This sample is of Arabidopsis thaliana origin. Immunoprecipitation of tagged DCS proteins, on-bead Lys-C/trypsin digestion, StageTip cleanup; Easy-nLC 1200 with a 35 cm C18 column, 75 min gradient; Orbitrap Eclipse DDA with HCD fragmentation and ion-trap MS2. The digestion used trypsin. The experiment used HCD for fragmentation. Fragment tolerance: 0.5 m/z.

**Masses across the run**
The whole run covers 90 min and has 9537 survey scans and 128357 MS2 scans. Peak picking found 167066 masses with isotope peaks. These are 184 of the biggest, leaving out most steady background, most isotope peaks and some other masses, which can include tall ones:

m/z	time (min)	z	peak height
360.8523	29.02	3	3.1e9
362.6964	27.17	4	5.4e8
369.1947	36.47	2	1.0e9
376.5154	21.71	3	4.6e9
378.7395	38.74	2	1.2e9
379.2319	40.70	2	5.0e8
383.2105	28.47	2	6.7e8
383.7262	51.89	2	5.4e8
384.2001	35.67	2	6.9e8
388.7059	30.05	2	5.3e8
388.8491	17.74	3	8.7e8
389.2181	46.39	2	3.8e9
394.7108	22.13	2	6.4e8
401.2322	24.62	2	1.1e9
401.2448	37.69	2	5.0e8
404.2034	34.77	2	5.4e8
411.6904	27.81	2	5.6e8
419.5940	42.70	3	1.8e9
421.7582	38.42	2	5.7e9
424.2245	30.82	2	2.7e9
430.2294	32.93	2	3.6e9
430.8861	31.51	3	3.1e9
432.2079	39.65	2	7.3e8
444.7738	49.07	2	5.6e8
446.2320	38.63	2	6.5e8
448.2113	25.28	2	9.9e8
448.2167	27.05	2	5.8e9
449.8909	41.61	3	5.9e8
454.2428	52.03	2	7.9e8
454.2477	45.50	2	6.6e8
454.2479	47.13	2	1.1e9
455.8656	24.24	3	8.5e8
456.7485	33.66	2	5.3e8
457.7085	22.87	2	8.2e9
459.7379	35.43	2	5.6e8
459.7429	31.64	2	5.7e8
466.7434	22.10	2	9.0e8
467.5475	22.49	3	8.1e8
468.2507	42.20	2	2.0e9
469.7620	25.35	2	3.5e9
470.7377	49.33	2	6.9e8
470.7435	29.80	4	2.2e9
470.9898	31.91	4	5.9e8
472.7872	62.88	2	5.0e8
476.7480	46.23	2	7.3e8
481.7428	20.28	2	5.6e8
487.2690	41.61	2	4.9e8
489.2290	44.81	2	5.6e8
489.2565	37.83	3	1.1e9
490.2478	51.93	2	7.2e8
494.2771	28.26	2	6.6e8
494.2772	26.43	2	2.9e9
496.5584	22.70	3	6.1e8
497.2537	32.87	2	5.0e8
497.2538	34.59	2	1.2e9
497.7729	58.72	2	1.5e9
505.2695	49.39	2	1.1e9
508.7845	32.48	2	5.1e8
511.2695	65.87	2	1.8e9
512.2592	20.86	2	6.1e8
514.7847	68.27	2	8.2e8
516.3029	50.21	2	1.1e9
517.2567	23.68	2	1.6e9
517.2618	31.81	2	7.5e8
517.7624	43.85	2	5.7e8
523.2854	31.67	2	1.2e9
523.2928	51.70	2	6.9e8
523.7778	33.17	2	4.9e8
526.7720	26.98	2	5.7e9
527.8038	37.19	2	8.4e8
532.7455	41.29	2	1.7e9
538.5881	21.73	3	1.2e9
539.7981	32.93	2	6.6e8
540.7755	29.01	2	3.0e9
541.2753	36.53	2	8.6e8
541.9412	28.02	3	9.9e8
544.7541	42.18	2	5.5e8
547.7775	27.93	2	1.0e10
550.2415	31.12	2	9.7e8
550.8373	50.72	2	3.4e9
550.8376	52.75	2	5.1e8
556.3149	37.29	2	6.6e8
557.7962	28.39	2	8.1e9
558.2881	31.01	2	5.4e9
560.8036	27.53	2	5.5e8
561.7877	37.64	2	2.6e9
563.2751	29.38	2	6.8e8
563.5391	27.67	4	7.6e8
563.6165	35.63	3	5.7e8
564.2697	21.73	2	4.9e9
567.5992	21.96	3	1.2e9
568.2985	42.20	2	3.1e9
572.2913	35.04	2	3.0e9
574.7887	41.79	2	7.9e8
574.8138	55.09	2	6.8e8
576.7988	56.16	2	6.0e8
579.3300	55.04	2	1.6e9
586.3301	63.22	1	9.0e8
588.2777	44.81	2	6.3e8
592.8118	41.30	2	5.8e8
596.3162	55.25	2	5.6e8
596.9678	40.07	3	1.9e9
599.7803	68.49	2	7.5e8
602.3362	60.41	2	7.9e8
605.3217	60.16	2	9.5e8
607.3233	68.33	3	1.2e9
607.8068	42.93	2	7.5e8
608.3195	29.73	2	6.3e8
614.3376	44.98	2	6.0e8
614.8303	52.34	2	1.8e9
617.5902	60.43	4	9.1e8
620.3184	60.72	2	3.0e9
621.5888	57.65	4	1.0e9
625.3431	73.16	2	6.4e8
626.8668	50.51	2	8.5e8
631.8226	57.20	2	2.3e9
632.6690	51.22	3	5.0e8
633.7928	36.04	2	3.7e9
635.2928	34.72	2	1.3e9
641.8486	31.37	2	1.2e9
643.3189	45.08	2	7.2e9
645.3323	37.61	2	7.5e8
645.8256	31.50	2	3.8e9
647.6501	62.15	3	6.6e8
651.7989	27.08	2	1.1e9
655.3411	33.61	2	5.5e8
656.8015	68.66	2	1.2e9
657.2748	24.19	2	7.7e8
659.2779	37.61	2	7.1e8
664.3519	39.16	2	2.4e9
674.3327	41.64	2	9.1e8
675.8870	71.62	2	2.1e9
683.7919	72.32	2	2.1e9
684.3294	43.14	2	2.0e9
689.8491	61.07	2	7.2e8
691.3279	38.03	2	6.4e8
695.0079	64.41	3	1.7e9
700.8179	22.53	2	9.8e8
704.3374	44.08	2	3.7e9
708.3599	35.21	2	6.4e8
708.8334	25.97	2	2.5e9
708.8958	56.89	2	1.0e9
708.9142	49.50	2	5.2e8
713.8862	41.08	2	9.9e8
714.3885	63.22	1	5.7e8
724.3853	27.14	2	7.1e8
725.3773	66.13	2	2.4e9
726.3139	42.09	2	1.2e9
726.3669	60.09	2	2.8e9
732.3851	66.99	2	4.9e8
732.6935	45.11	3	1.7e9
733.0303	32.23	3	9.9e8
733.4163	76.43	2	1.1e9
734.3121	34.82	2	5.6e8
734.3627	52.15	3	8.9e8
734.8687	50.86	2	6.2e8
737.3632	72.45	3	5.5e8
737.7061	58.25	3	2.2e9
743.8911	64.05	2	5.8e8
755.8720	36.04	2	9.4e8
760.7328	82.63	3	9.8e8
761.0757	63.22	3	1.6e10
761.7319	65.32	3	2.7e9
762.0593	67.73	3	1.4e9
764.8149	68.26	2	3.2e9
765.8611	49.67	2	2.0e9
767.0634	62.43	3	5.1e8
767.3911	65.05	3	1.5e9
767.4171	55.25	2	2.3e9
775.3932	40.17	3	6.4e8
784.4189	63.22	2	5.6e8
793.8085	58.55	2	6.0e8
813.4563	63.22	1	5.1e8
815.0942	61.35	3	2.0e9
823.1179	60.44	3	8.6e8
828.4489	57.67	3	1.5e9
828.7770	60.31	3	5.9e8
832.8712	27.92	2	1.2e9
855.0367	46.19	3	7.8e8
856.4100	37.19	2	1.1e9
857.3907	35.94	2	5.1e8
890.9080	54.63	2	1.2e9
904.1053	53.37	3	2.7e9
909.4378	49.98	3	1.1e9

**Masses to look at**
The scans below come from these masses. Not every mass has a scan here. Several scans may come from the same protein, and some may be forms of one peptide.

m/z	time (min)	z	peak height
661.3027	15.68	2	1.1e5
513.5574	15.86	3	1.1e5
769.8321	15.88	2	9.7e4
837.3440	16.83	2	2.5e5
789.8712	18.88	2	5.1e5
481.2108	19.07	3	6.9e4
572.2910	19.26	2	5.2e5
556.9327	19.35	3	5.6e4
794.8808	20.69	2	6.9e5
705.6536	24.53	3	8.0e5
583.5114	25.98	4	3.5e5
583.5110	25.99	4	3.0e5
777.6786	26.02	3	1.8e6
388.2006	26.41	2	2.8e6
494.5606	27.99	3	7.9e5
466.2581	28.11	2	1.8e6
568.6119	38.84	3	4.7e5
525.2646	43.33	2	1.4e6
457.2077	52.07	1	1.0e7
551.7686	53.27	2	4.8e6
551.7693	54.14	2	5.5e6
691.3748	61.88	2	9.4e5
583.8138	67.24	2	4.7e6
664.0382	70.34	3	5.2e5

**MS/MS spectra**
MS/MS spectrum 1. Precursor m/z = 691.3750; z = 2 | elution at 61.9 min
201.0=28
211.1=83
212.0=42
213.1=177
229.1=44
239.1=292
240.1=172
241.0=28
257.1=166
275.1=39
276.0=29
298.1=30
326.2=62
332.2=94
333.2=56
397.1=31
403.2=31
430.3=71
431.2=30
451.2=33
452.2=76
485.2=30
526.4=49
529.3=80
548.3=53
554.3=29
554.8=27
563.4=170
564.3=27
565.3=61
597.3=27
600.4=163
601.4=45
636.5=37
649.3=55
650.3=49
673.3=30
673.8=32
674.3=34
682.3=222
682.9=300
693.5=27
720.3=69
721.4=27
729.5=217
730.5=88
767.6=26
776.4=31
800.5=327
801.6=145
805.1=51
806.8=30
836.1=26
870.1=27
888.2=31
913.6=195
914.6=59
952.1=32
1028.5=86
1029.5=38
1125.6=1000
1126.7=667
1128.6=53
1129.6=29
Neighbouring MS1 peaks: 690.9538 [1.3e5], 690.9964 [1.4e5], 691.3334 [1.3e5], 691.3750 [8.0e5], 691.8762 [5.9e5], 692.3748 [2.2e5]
Putative peptide: QQPDLAEAVAAIR, firm, 99%
Protein: Translation initiation factor eIF2B subunit alpha (At1g53900, A0A1P8AT59)
Peak labels:
430.3  y4
529.3  y5
600.4  y6
729.5  y7
800.5  y8
913.6  y9
1028.5  y10
1125.6  y11
563.4  y11(2+)
257.1  b2
239.1  b2-H2O
451.2  b4-H2O
452.2  b4-NH3
565.3  b5-NH3
229.1  a2
326.2  a3
554.3  a5
682.3  prec-H2O(2+)
601.4  y6 isotope
730.5  y7 isotope
801.6  y8 isotope
914.6  y9 isotope
1029.5  y10 isotope
1126.7  y11 isotope

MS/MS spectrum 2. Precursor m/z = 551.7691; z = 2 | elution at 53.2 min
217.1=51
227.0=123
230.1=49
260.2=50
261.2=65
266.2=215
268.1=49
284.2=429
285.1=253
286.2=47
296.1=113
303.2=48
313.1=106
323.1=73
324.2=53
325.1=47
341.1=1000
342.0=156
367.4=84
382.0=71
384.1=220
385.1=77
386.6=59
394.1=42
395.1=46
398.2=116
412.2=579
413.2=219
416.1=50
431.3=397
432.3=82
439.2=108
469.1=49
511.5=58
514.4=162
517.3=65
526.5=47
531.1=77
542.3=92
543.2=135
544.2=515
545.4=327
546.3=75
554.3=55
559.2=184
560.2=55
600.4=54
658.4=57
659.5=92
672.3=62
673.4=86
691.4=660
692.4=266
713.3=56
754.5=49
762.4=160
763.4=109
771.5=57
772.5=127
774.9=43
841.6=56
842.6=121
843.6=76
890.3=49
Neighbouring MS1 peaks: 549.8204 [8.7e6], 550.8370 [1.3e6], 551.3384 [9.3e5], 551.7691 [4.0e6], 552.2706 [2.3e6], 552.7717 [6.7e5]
Putative peptide: GGPEAM(ox)LQQR, firm, 99%
Protein: Cellulose synthase-like protein B3 (CSLB3, Q8RX83)
Peak labels:
303.2  y2
431.3  y3
544.2  y4
691.4  y5
762.4  y6
341.1  b4
412.2  b5
559.2  b6
672.3  b7
514.4  y9-H2O(2+)
323.1  b4-H2O
394.1  b5-H2O
313.1  a4
432.3  y3 isotope
560.2  b6 isotope
692.4  y5 isotope

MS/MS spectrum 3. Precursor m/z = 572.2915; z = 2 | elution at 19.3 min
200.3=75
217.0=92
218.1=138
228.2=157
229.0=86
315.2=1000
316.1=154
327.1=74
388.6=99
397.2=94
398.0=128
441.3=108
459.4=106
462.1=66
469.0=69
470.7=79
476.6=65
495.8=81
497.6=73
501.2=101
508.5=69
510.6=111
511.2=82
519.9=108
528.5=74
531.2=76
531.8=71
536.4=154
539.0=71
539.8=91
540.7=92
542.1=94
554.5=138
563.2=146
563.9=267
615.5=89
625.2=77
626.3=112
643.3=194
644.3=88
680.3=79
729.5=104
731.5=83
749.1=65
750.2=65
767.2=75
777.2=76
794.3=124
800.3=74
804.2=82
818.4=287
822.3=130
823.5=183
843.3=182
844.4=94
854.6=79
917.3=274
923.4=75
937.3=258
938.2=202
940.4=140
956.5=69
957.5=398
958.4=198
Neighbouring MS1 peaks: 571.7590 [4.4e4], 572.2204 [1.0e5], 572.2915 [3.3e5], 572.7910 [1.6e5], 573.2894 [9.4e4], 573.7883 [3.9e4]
Putative peptide: not identified

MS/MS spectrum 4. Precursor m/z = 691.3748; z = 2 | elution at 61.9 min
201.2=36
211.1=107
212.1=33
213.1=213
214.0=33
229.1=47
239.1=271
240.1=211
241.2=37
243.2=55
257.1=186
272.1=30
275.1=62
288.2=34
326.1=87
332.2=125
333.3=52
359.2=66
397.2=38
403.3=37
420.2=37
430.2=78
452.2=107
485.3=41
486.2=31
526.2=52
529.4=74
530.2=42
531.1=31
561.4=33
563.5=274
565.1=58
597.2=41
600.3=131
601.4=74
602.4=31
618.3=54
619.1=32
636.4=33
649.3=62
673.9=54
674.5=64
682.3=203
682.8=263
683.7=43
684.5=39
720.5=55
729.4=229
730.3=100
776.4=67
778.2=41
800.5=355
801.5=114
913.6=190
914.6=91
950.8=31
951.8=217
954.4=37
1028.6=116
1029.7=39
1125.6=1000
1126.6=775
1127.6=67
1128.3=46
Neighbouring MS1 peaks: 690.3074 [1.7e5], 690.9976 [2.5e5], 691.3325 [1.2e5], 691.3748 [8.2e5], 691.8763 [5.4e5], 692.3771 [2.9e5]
Same precursor as scan 1 and at about the same time. The peaks in common include that scan's y5, y6, y7, y8, y9, y10, y11 and y11(2+).
Putative peptide: QQPDLAEAVAAIR, firm, 99%
Protein: Translation initiation factor eIF2B subunit alpha (At1g53900, A0A1P8AT59)
Peak labels:
288.2  y2
359.2  y3
430.2  y4
529.4  y5
600.3  y6
729.4  y7
800.5  y8
913.6  y9
1028.6  y10
1125.6  y11
563.5  y11(2+)
257.1  b2
239.1  b2-H2O
452.2  b4-NH3
636.4  b6-NH3
229.1  a2
326.1  a3
682.3  prec-H2O(2+)
730.3  y7 isotope
801.5  y8 isotope
914.6  y9 isotope
1029.7  y10 isotope
1126.6  y11 isotope

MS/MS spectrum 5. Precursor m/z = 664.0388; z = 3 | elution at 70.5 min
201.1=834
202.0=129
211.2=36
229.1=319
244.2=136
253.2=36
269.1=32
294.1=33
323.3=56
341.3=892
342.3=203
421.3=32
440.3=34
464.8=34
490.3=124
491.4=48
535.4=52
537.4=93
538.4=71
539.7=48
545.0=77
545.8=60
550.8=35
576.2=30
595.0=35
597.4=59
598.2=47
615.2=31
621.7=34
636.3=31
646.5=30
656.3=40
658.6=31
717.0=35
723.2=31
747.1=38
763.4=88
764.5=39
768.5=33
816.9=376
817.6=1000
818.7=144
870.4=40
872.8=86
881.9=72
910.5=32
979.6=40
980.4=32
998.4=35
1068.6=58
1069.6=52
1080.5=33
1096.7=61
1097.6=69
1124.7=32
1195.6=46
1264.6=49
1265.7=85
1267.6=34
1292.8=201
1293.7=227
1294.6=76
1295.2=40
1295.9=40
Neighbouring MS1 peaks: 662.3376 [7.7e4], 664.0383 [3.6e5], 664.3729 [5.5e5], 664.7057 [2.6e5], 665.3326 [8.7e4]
Putative peptide: DLEPALRPIDFSVPVPPK, firm, 99%
Protein: Translation initiation factor eIF2B subunit alpha (At1g53900, A0A1P8AT59)
Peak labels:
244.2  y2
341.3  y3
440.3  y4
537.4  y5
636.3  y6
870.4  y8
1195.6  y11
768.5  y14(2+)
816.9  y15(2+)
229.1  b2
1267.6  b11
211.2  b2-H2O
201.1  a2
872.8  y16-H2O(2+) or y16-NH3(2+)

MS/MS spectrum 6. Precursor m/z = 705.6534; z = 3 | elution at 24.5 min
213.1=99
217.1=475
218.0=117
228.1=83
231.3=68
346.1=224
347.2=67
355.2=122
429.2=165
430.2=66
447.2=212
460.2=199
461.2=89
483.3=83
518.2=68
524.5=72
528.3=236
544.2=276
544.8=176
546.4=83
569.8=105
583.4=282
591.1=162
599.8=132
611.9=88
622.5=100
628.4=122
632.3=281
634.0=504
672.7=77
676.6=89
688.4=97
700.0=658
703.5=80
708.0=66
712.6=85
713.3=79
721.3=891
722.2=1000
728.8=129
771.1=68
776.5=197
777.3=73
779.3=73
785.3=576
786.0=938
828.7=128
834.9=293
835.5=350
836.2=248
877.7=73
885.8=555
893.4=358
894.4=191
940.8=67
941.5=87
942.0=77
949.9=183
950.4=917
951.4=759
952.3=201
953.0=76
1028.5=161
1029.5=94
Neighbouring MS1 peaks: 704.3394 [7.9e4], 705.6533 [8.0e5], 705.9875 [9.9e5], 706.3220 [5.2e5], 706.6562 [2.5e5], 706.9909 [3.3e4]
Putative peptide: SEETVKPEQHGGGFGDNGGGR, firm, 99%
Protein: Glycine-rich protein 3 short isoform (GRP3S, Q9ZSJ6)
Peak labels:
460.2  y5
632.3  y7
779.3  y8
893.4  y10
950.4  y11
544.2  y12(2+)
672.7  y14(2+)
721.3  y15(2+)
785.3  y16(2+)
834.9  y17(2+)
949.9  y19(2+)
634.0  y19(3+)
217.1  b2
546.4  b5
1028.5  b9
583.4  b10(2+)
611.9  b11(2+)
771.1  b15(2+)
776.5  y16-H2O(2+)
940.8  y19-H2O(2+)
429.2  b4-H2O
528.3  b5-H2O
346.1  b3 or y4
447.2  b4 or y10(2+)
885.8  b17(2+) or y18(2+)
700.0  prec-H2O(3+)
430.2  b4-H2O isotope
894.4  y10 isotope
1029.5  b9 isotope

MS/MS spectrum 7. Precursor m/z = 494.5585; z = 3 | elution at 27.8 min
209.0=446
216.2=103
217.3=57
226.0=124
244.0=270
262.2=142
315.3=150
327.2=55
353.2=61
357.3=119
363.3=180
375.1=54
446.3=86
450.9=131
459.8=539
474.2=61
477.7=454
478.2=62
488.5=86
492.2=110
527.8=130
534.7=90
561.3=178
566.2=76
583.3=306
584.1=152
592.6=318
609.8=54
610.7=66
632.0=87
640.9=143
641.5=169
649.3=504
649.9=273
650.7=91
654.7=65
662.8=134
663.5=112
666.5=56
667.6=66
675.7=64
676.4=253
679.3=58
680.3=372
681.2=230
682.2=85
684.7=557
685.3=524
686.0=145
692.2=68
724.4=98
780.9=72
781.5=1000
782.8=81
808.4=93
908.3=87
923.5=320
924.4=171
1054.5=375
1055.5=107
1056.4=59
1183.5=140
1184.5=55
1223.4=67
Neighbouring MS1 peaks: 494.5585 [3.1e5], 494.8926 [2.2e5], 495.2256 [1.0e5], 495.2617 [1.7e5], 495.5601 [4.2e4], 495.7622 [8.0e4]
Putative peptide: IANEMDKGMETDK, firm, 99%
Protein: UPF0496 protein At3g28290 (At3g28290, P0DI78)
Peak labels:
262.2  y2
363.3  y3
492.2  y4
680.3  y6
808.4  y7
923.5  y8
1054.5  y9
527.8  y9(2+)
1183.5  y10
592.6  y10(2+)
649.3  y11(2+)
684.7  y12(2+)
610.7  b11(2+)
474.2  y4-H2O
583.3  y10-H2O(2+)
675.7  y12-H2O(2+)
488.5  prec-H2O(3+)
924.4  y8 isotope
1055.5  y9 isotope
1184.5  y10 isotope

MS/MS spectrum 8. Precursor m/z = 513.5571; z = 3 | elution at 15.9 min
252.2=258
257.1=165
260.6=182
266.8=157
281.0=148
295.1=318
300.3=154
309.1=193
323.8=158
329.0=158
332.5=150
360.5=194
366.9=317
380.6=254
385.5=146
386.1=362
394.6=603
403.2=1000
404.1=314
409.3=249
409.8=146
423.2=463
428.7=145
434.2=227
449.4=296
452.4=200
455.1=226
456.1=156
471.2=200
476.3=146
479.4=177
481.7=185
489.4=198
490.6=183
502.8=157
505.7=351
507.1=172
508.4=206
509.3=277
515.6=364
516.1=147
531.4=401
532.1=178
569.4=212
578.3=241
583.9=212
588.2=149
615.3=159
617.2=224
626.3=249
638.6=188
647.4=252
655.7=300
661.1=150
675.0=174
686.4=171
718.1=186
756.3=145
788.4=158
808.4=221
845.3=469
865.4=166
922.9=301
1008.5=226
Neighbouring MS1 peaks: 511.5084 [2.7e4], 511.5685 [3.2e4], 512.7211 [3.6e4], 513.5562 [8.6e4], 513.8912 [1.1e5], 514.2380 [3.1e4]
Putative peptide: GGGGHGGHGGGGYQGGGGR, firm, 99%
Protein: Glycine-rich protein 3 short isoform (GRP3S, Q9ZSJ6)
Peak labels:
403.2  y5
531.4  y6
808.4  y9
865.4  y10
655.7  y15(2+)
617.2  b8
788.4  b11
394.6  b11(2+)
845.3  b12
1008.5  b13
423.2  b6 or b12(2+)
404.1  y5 isotope

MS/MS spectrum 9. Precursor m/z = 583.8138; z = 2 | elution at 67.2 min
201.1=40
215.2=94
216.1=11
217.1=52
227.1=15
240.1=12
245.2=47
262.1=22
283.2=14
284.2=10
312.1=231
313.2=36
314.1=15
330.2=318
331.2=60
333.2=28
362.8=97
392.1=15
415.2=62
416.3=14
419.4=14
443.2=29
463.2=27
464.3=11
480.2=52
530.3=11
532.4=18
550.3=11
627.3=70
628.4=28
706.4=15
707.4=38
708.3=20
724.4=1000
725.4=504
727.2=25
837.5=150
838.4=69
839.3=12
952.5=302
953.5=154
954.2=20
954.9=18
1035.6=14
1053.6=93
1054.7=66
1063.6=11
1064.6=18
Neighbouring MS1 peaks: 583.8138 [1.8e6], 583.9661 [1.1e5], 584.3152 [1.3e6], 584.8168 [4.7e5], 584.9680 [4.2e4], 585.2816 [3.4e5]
Putative peptide: LTDLPFFASR, firm, 99%
Protein: Malate dehydrogenase, chloroplastic (At3g47520, Q9SN86)
Peak labels:
262.1  y2
333.2  y3
480.2  y4
627.3  y5
724.4  y6
362.8  y6(2+)
837.5  y7
952.5  y8
1053.6  y9
215.2  b2
330.2  b3
443.2  b4
245.2  y2-NH3
463.2  y4-NH3
707.4  y6-NH3
312.1  b3-H2O
415.2  a4
464.3  y4-NH3 isotope
628.4  y5 isotope
708.3  y6-NH3 isotope
725.4  y6 isotope
838.4  y7 isotope
953.5  y8 isotope
1054.7  y9 isotope

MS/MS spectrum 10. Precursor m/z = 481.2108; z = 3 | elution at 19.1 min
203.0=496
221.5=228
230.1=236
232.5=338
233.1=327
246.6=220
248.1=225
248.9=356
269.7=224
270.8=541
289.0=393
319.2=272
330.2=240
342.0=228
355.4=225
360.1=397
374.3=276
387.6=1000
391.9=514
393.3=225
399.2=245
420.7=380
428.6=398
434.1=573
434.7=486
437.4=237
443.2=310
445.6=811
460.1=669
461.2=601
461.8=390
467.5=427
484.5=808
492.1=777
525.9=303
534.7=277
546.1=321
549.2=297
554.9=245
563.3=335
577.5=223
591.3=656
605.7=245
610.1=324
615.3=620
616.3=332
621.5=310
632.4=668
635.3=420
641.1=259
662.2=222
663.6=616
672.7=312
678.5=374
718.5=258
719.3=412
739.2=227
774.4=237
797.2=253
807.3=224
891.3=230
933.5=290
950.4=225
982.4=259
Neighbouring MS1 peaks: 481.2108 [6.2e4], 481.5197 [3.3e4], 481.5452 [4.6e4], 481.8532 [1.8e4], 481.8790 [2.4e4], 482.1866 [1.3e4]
Compared with scan 6, this peptide measures about 673.33 Da lighter. The peaks in common include scan 6's y5, y11 and y14(2+). Shifted by that mass, divided by the ion's charge: that scan's b10(2+) to 246.6 (b4(2+) here), b15(2+) to 434.1 (b9(2+) here).
Putative peptide: PEQHGGGFGDNGGGR, firm, 99%
Protein: Glycine-rich protein 3 short isoform (GRP3S, Q9ZSJ6)
Peak labels:
289.0  y3
460.1  y5
950.4  y11
672.7  y14(2+)
492.1  b4
246.6  b4(2+)
549.2  b5
434.1  b9(2+)
982.4  b10
577.5  b12(2+)
605.7  b13(2+)

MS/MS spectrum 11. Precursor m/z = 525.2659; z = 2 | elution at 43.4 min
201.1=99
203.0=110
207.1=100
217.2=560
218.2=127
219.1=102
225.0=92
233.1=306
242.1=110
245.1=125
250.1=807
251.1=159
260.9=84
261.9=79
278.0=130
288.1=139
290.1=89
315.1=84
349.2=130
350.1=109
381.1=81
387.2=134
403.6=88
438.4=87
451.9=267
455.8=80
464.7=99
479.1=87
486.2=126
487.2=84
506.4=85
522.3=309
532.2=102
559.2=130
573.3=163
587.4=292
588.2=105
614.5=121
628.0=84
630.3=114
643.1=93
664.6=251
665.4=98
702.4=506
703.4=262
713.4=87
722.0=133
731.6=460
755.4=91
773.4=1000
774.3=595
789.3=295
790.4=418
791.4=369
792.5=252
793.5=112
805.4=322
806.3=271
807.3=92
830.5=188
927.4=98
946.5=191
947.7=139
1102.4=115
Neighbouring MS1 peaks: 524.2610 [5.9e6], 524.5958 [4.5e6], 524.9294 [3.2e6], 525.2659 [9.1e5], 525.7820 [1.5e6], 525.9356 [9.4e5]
Putative peptide: unassigned

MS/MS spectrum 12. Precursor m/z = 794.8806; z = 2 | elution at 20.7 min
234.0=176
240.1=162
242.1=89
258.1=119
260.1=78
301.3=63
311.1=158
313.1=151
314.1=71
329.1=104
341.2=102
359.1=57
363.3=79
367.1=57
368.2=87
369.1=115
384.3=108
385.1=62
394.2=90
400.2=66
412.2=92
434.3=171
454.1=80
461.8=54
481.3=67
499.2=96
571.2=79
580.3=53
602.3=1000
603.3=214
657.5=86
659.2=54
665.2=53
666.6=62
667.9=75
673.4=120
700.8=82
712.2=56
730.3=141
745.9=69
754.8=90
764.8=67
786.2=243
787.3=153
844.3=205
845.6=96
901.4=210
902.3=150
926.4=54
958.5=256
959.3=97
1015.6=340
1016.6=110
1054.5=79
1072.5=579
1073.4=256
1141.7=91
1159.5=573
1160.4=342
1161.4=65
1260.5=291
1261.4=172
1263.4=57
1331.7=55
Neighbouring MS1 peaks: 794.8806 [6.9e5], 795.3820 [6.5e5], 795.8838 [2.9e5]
Putative peptide: VASATSGGGGGGGAPAAESK, firm, 99%
Protein: a variant or close relative of Large ribosomal subunit protein P2y (RPP2B, Q9SLF7)
Peak labels:
234.0  y2
363.3  y3
434.3  y4
602.3  y6
673.4  y7
730.3  y8
787.3  y9
844.3  y10
901.4  y11
958.5  y12
1015.6  y13
1072.5  y14
1159.5  y15
580.3  y15(2+)
1260.5  y16
1331.7  y17
258.1  b3
329.1  b4
712.2  y8-H2O
1054.5  y14-H2O
571.2  y15-H2O(2+)
700.8  y18-H2O(2+)
240.1  b3-H2O
311.1  b4-H2O
412.2  b5-H2O
499.2  b6-H2O
301.3  a4
603.3  y6 isotope
902.3  y11 isotope
959.3  y12 isotope
1016.6  y13 isotope
1073.4  y14 isotope
1160.4  y15 isotope
1261.4  y16 isotope

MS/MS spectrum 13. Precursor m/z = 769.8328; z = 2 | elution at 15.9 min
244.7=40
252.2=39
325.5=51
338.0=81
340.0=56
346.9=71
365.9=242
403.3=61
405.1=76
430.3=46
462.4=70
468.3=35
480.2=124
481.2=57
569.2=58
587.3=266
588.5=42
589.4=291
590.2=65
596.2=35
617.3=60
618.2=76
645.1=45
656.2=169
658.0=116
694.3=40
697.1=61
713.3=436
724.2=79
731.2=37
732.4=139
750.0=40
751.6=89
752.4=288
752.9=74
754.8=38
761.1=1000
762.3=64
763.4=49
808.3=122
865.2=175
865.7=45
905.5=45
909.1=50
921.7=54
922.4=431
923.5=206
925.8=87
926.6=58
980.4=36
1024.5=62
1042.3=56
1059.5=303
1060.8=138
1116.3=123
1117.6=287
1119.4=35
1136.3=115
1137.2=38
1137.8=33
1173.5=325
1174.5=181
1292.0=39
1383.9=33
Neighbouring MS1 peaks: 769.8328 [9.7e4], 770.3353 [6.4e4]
The same neutral mass as scan 8, at another charge and at about the same time. Shared peaks include that scan's b8, y5, y9 and y10.
Putative peptide: GGGGHGGHGGGGYQGGGGR, firm, 99%
Protein: Glycine-rich protein 3 short isoform (GRP3S, Q9ZSJ6)
Peak labels:
403.3  y5
694.3  y7
808.3  y9
865.2  y10
922.4  y11
1059.5  y12
1116.3  y13
1173.5  y14
587.3  y14(2+)
365.9  b5
480.2  b7
617.3  b8
731.2  b10
1136.3  b14
905.5  y11-NH3
1042.3  y12-NH3
405.1  b6-H2O
1119.4  b14-NH3
589.4  a8
980.4  a13
338.0  a5 or b9(2+)
656.2  b9-H2O or y15(2+)
713.3  b10-H2O or y17(2+)
761.1  prec-H2O(2+)
923.5  y11 isotope
1137.2  b14 isotope
1174.5  y14 isotope

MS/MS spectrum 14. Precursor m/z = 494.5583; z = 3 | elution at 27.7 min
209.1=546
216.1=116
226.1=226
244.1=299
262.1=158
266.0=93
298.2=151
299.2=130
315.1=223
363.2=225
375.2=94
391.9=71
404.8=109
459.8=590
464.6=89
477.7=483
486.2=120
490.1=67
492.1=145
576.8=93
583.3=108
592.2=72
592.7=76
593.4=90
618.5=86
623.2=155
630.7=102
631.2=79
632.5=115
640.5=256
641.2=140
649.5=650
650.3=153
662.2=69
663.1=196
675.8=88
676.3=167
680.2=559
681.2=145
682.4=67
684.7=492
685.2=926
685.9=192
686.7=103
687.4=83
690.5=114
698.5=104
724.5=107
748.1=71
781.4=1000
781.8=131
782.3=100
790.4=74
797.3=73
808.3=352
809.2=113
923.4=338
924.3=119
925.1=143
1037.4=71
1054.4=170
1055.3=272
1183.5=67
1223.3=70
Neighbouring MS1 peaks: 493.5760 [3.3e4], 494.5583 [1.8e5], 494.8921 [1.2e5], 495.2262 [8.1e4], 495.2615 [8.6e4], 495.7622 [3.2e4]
The same precursor as scan 7 and at about the same time. Shared peaks include scan 7's y4, y6, y7, y8, y9, y10, y10(2+) and y11(2+).
Putative peptide: IANEMDKGMETDK, firm, 99%
Protein: UPF0496 protein At3g28290 (At3g28290, P0DI78)
Peak labels:
262.1  y2
363.2  y3
492.1  y4
623.2  y5
680.2  y6
808.3  y7
404.8  y7(2+)
923.4  y8
1054.4  y9
1183.5  y10
592.7  y10(2+)
649.5  y11(2+)
685.2  y12(2+)
244.1  y2-H2O
662.2  y6-H2O
790.4  y7-H2O
1037.4  y9-NH3
583.3  y10-H2O(2+)
675.8  y12-H2O(2+)
681.2  y6 isotope
809.2  y7 isotope
924.3  y8 isotope

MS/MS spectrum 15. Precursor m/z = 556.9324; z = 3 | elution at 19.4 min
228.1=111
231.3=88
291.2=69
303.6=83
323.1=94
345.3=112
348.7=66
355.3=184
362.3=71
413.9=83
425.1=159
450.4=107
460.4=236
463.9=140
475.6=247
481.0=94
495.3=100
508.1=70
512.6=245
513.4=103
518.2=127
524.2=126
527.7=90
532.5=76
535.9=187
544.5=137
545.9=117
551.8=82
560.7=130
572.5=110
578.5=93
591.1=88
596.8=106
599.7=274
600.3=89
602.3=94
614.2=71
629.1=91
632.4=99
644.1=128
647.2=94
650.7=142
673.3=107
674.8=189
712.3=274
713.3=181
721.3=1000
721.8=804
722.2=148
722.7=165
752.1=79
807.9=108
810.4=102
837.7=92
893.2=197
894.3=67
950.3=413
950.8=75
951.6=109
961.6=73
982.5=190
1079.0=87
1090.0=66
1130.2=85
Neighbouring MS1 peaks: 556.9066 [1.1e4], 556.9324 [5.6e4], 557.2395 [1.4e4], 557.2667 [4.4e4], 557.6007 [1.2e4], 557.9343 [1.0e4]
Against scan 6, this peptide measures about 446.16 Da lighter. Shared peaks include that scan's y5, y7, y10, y11, y12(2+) and y15(2+).
Putative peptide: VKPEQHGGGFGDNGGGR, fair, 80%
Protein: Glycine-rich protein 3 short isoform (GRP3S, Q9ZSJ6), if the peptide is right
Peak labels:
460.4  y5
632.4  y7
893.2  y10
950.3  y11
475.6  y11(2+)
544.5  y12(2+)
721.3  y15(2+)
524.2  y16(3+)
228.1  b2
614.2  y7-H2O
894.3  y10 isotope

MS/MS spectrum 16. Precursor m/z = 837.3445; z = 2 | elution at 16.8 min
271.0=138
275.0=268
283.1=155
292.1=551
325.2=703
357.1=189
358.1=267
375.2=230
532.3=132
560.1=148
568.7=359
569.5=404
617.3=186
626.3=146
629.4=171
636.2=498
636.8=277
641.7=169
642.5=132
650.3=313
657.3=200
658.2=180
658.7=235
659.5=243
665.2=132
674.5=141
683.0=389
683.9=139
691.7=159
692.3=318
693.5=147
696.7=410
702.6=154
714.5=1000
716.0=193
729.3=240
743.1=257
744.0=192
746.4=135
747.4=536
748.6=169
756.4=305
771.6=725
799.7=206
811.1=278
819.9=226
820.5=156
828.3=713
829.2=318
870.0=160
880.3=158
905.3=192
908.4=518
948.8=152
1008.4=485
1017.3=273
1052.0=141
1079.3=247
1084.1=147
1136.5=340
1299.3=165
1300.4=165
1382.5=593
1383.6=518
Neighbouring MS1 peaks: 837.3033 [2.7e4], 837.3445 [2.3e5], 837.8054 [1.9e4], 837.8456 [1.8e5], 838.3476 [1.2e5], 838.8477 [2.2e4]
Putative peptide: YQGGGGHGGHGGGGYQGGGG, firm, 99%
Protein: Glycine-rich protein 3 short isoform (GRP3S, Q9ZSJ6)
Peak labels:
375.2  y5
1017.3  y13
1382.5  y18
691.7  y18(2+)
292.1  b2
657.3  b7
908.4  b10
1079.3  b13
1136.5  b14
568.7  b14(2+)
1299.3  b15
650.3  b15(2+)
357.1  y5-H2O
358.1  y5-NH3
275.0  b2-NH3
714.5  b8 or b16(2+)
771.6  b18(2+) or b9
828.3  prec-H2O(2+)
1300.4  b15 isotope
1383.6  y18 isotope

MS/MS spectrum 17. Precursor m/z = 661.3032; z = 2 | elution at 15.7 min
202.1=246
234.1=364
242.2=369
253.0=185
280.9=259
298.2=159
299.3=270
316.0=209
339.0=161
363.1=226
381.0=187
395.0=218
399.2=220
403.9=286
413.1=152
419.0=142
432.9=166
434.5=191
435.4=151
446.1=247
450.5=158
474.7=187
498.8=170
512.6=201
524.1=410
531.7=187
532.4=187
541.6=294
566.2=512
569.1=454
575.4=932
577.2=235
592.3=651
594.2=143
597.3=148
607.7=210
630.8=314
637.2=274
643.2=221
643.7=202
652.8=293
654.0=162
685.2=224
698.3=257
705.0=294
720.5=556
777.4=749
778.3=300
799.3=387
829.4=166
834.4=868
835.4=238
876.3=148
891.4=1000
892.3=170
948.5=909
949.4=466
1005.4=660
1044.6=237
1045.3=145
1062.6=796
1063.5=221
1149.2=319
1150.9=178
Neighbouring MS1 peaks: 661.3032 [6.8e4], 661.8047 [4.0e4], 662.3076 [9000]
Putative peptide: ATSGGGGGGGASAAESK, firm, 99%
Protein: Large ribosomal subunit protein P2y (RPP2B, Q9SLF7)
Peak labels:
234.1  y2
363.1  y3
434.5  y4
592.3  y6
720.5  y8
777.4  y9
834.4  y10
891.4  y11
948.5  y12
1005.4  y13
1062.6  y14
1149.2  y15
575.4  y15(2+)
1044.6  y14-H2O
242.2  b3-H2O
299.3  b4-H2O
413.1  b6-H2O
799.3  b12-H2O
778.3  y9 isotope
835.4  y10 isotope
892.3  y11 isotope
949.4  y12 isotope
1063.5  y14 isotope

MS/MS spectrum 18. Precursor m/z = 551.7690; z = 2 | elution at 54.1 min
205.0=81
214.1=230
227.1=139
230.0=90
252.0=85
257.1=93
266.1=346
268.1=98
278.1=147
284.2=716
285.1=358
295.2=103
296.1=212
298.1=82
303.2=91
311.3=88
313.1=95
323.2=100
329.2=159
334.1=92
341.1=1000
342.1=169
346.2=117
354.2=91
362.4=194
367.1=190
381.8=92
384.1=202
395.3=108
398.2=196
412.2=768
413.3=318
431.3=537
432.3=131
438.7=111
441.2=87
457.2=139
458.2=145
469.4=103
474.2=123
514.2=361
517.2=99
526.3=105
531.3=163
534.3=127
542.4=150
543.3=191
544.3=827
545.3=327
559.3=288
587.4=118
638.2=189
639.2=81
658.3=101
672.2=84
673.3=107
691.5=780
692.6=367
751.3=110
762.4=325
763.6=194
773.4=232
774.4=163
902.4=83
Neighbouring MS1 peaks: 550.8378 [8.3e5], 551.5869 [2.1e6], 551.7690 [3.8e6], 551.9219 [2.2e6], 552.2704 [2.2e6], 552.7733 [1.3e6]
The same precursor as scan 2. The peaks in common include that scan's b5, b6, b7, y2, y3, y4, y5 and y6.
Putative peptide: GGPEAM(ox)LQQR, firm, 99%
Protein: Cellulose synthase-like protein B3 (CSLB3, Q8RX83)
Peak labels:
303.2  y2
431.3  y3
544.3  y4
691.5  y5
346.2  y5(2+)
762.4  y6
381.8  y6(2+)
341.1  b4
412.2  b5
559.3  b6
672.2  b7
526.3  y4-H2O
323.2  b4-H2O
313.1  a4
432.3  y3 isotope
545.3  y4 isotope
692.6  y5 isotope
763.6  y6 isotope

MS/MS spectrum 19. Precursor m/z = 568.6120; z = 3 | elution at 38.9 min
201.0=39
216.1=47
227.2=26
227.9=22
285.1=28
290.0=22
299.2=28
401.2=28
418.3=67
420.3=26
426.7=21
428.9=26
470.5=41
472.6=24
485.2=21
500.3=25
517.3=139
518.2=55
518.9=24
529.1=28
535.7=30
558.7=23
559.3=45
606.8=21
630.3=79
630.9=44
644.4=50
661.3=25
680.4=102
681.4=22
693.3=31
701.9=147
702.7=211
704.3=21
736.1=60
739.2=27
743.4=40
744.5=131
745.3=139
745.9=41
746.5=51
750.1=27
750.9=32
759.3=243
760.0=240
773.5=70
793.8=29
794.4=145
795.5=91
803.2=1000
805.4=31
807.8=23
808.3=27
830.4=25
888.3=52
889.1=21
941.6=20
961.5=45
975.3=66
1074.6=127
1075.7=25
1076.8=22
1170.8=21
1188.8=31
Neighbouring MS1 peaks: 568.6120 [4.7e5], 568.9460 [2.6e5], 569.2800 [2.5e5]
Putative peptide: VSDGRLDSEDLVQDR, firm, 99%
Protein: PWWP domain-containing protein 2 (PDP2, Q9SF36)
Peak labels:
290.0  y2
418.3  y3
517.3  y4
630.3  y5
745.3  y6
961.5  y8
701.9  y12(2+)
759.3  y13(2+)
803.2  y14(2+)
743.4  b7
830.4  b8
1074.6  b10
401.2  y3-NH3
500.3  y4-NH3
794.4  y14-NH3(2+) or y14-H2O(2+)
518.2  y4 isotope
1075.7  b10 isotope

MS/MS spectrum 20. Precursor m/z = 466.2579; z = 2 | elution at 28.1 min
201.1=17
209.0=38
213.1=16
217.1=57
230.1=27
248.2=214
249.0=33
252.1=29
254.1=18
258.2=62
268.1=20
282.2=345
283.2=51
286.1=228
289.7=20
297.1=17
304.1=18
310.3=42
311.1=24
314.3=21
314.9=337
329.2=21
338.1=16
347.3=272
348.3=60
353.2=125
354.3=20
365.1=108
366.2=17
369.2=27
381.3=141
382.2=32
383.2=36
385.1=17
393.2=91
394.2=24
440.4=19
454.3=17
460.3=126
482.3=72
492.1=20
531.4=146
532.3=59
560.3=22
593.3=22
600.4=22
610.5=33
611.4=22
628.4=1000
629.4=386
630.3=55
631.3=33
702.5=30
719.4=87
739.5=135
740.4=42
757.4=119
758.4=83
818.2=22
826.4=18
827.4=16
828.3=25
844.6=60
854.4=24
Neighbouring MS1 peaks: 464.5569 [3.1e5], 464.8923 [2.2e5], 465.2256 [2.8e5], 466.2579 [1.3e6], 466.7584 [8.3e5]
Putative peptide: SSEPAIVTK, firm, 99%
Protein: Leucine-rich repeat protein kinase family protein (SIF3, F4IB63)
Peak labels:
248.2  y2
347.3  y3
460.3  y4
531.4  y5
628.4  y6
314.9  y6(2+)
757.4  y7
844.6  y8
230.1  y2-H2O
329.2  y3-H2O
610.5  y6-H2O
739.5  y7-H2O
286.1  b3-H2O
383.2  b4-H2O
532.3  y5 isotope
629.4  y6 isotope

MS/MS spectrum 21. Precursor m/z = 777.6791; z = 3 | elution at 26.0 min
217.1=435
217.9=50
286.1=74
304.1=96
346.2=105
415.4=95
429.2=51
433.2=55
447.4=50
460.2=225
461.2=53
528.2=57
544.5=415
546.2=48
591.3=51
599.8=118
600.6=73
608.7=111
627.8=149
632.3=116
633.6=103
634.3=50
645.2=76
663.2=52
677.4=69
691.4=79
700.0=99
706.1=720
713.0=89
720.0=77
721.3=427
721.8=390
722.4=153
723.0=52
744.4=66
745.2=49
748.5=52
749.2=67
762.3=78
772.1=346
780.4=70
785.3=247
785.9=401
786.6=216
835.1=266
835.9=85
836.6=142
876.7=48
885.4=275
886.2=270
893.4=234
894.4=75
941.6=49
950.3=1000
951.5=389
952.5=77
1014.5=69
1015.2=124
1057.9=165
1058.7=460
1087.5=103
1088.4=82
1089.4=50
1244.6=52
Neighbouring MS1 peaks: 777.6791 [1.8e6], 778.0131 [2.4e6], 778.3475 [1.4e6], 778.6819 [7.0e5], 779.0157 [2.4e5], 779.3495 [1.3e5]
Relative to scan 6, this peptide measures about 216.08 Da heavier. The peaks in common include scan 6's b2, y5, y7, y10, y12(2+), y15(2+), y16(2+) and y17(2+). Shifted by that mass, divided by the ion's charge: that scan's b9 to 1244.6 (b11 here), b10(2+) to 691.4 (b12(2+) here), y19(2+) to 1057.9 (y21(2+) here), y19(3+) to 706.1 (y21(3+) here).
Putative peptide: SESEETVKPEQHGGGFGDNGGGR, firm, 99%
Protein: Glycine-rich protein 3 short isoform (GRP3S, Q9ZSJ6)
Peak labels:
346.2  y4
460.2  y5
632.3  y7
893.4  y10
447.4  y10(2+)
1087.5  y12
544.5  y12(2+)
608.7  y13(2+)
721.3  y15(2+)
785.3  y16(2+)
835.1  y17(2+)
885.4  y18(2+)
1014.5  y20(2+)
1057.9  y21(2+)
706.1  y21(3+)
217.1  b2
304.1  b3
433.2  b4
663.2  b6
1244.6  b11
691.4  b12(2+)
748.5  b14(2+)
286.1  b3-H2O
645.2  b6-H2O
744.4  b7-H2O
950.3  y11 or y19(2+)
461.2  y5 isotope
894.4  y10 isotope
1088.4  y12 isotope

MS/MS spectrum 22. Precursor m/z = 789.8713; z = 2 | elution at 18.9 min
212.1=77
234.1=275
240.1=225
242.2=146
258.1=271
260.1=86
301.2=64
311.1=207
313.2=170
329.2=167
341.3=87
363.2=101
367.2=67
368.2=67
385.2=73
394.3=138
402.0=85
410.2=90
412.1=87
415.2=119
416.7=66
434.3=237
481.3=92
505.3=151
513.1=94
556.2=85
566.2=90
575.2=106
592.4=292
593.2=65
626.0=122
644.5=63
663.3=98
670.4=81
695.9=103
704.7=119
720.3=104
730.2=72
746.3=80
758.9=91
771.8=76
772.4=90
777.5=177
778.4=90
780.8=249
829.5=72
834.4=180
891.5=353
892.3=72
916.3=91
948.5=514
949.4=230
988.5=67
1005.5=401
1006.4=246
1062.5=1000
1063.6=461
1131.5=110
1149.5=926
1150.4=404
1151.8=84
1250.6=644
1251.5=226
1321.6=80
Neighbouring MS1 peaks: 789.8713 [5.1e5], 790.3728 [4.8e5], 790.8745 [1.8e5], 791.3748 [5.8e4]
Compared with scan 17, the neutral mass is about 257.14 Da heavier. The peaks in common include scan 17's y8, y9, y10, y11, y12, y13, y14 and y15.
Putative peptide: VASATSGGGGGGGASAAESK, firm, 99%
Protein: Large ribosomal subunit protein P2y (RPP2B, Q9SLF7)
Peak labels:
234.1  y2
363.2  y3
434.3  y4
505.3  y5
592.4  y6
663.3  y7
720.3  y8
777.5  y9
834.4  y10
891.5  y11
948.5  y12
1005.5  y13
1062.5  y14
1149.5  y15
1250.6  y16
626.0  y16(2+)
1321.6  y17
258.1  b3
329.2  b4
916.3  b13
988.5  y13-NH3
1131.5  y15-H2O
240.1  b3-H2O
311.1  b4-H2O
670.4  b9-H2O
301.2  a4
575.2  y15(2+) or y6-NH3
780.8  prec-H2O(2+)
593.2  y6 isotope
778.4  y9 isotope
892.3  y11 isotope
949.4  y12 isotope
1006.4  y13 isotope
1063.6  y14 isotope
1150.4  y15 isotope
1251.5  y16 isotope

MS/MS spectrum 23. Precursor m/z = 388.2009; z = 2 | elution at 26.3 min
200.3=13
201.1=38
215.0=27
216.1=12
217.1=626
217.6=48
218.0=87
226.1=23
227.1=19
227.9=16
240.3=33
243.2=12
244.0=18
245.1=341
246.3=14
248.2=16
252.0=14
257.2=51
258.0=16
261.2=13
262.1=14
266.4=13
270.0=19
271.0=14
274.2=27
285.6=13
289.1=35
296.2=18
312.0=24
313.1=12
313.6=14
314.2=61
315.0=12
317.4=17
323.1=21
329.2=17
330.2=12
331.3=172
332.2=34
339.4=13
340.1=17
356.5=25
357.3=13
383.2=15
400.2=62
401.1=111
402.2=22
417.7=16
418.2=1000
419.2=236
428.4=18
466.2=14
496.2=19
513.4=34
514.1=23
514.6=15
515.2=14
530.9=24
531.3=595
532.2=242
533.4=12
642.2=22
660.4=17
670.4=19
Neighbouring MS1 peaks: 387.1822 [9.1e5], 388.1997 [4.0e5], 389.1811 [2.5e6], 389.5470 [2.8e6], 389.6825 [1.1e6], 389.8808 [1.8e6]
Putative peptide: DEISGVR, firm, 99%
Protein: Pyruvate dehydrogenase E1 component subunit alpha-2, mitochondrial (IAR4, Q8H1Y0) (or a close relative)
Peak labels:
274.2  y2
331.3  y3
418.2  y4
531.3  y5
245.1  b2
314.2  y3-NH3
400.2  y4-H2O
401.1  y4-NH3
513.4  y5-H2O
642.2  y6-H2O
217.1  a2
402.2  y4-NH3 isotope
419.2  y4 isotope
532.2  y5 isotope

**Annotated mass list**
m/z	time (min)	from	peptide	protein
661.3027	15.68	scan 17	ATSGGGGGGGASAAESK	RPP2B
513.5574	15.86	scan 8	GGGGHGGHGGGGYQGGGGR	GRP3S
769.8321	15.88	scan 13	GGGGHGGHGGGGYQGGGGR	GRP3S
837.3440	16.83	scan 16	YQGGGGHGGHGGGGYQGGGG	GRP3S
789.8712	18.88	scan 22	VASATSGGGGGGGASAAESK	RPP2B
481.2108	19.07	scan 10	PEQHGGGFGDNGGGR	GRP3S
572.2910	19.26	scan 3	not assigned	-
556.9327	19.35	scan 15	VKPEQHGGGFGDNGGGR (uncertain)	GRP3S, if the peptide is right
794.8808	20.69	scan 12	VASATSGGGGGGGAPAAESK	a variant or close relative of RPP2B
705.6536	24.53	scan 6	SEETVKPEQHGGGFGDNGGGR	GRP3S
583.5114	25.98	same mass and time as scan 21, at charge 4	SESEETVKPEQHGGGFGDNGGGR	GRP3S
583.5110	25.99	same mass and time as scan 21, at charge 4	SESEETVKPEQHGGGFGDNGGGR	GRP3S
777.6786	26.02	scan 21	SESEETVKPEQHGGGFGDNGGGR	GRP3S
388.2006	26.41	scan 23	DEISGVR	IAR4 (or a close relative)
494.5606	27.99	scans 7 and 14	IANEMDKGMETDK	At3g28290
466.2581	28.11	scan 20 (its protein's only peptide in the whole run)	SSEPAIVTK	SIF3 (rests on one peptide)
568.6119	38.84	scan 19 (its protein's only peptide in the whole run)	VSDGRLDSEDLVQDR	PDP2 (rests on one peptide)
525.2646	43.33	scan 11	not assigned	-
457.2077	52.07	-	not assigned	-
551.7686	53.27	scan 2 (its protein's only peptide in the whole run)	GGPEAM(ox)LQQR	CSLB3 (rests on one peptide)
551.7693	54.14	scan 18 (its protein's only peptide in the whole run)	GGPEAM(ox)LQQR	CSLB3 (rests on one peptide)
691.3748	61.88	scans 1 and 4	QQPDLAEAVAAIR	Translation initiation factor eIF2B subunit alpha (A0A1P8AT59)
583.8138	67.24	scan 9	LTDLPFFASR	At3g47520
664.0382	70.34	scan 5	DLEPALRPIDFSVPVPPK	Translation initiation factor eIF2B subunit alpha (A0A1P8AT59)

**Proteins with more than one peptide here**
- Scans 1, 4 and 5: 2 peptides of Translation initiation factor eIF2B subunit alpha (At1g53900, A0A1P8AT59). These scans cover residues 316-328 and 547-564 of its 604 residues.
- Scans 6, 8, 10, 13, 16 and 21: 5 peptides of Glycine-rich protein 3 short isoform (GRP3S, Q9ZSJ6). These scans cover residues 29-72 of its 116 residues. Scan 15 may belong here too.
- Scans 12, 17 and 22: 3 peptides of Large ribosomal subunit protein P2y (RPP2B, Q9SLF7) or of its close relatives.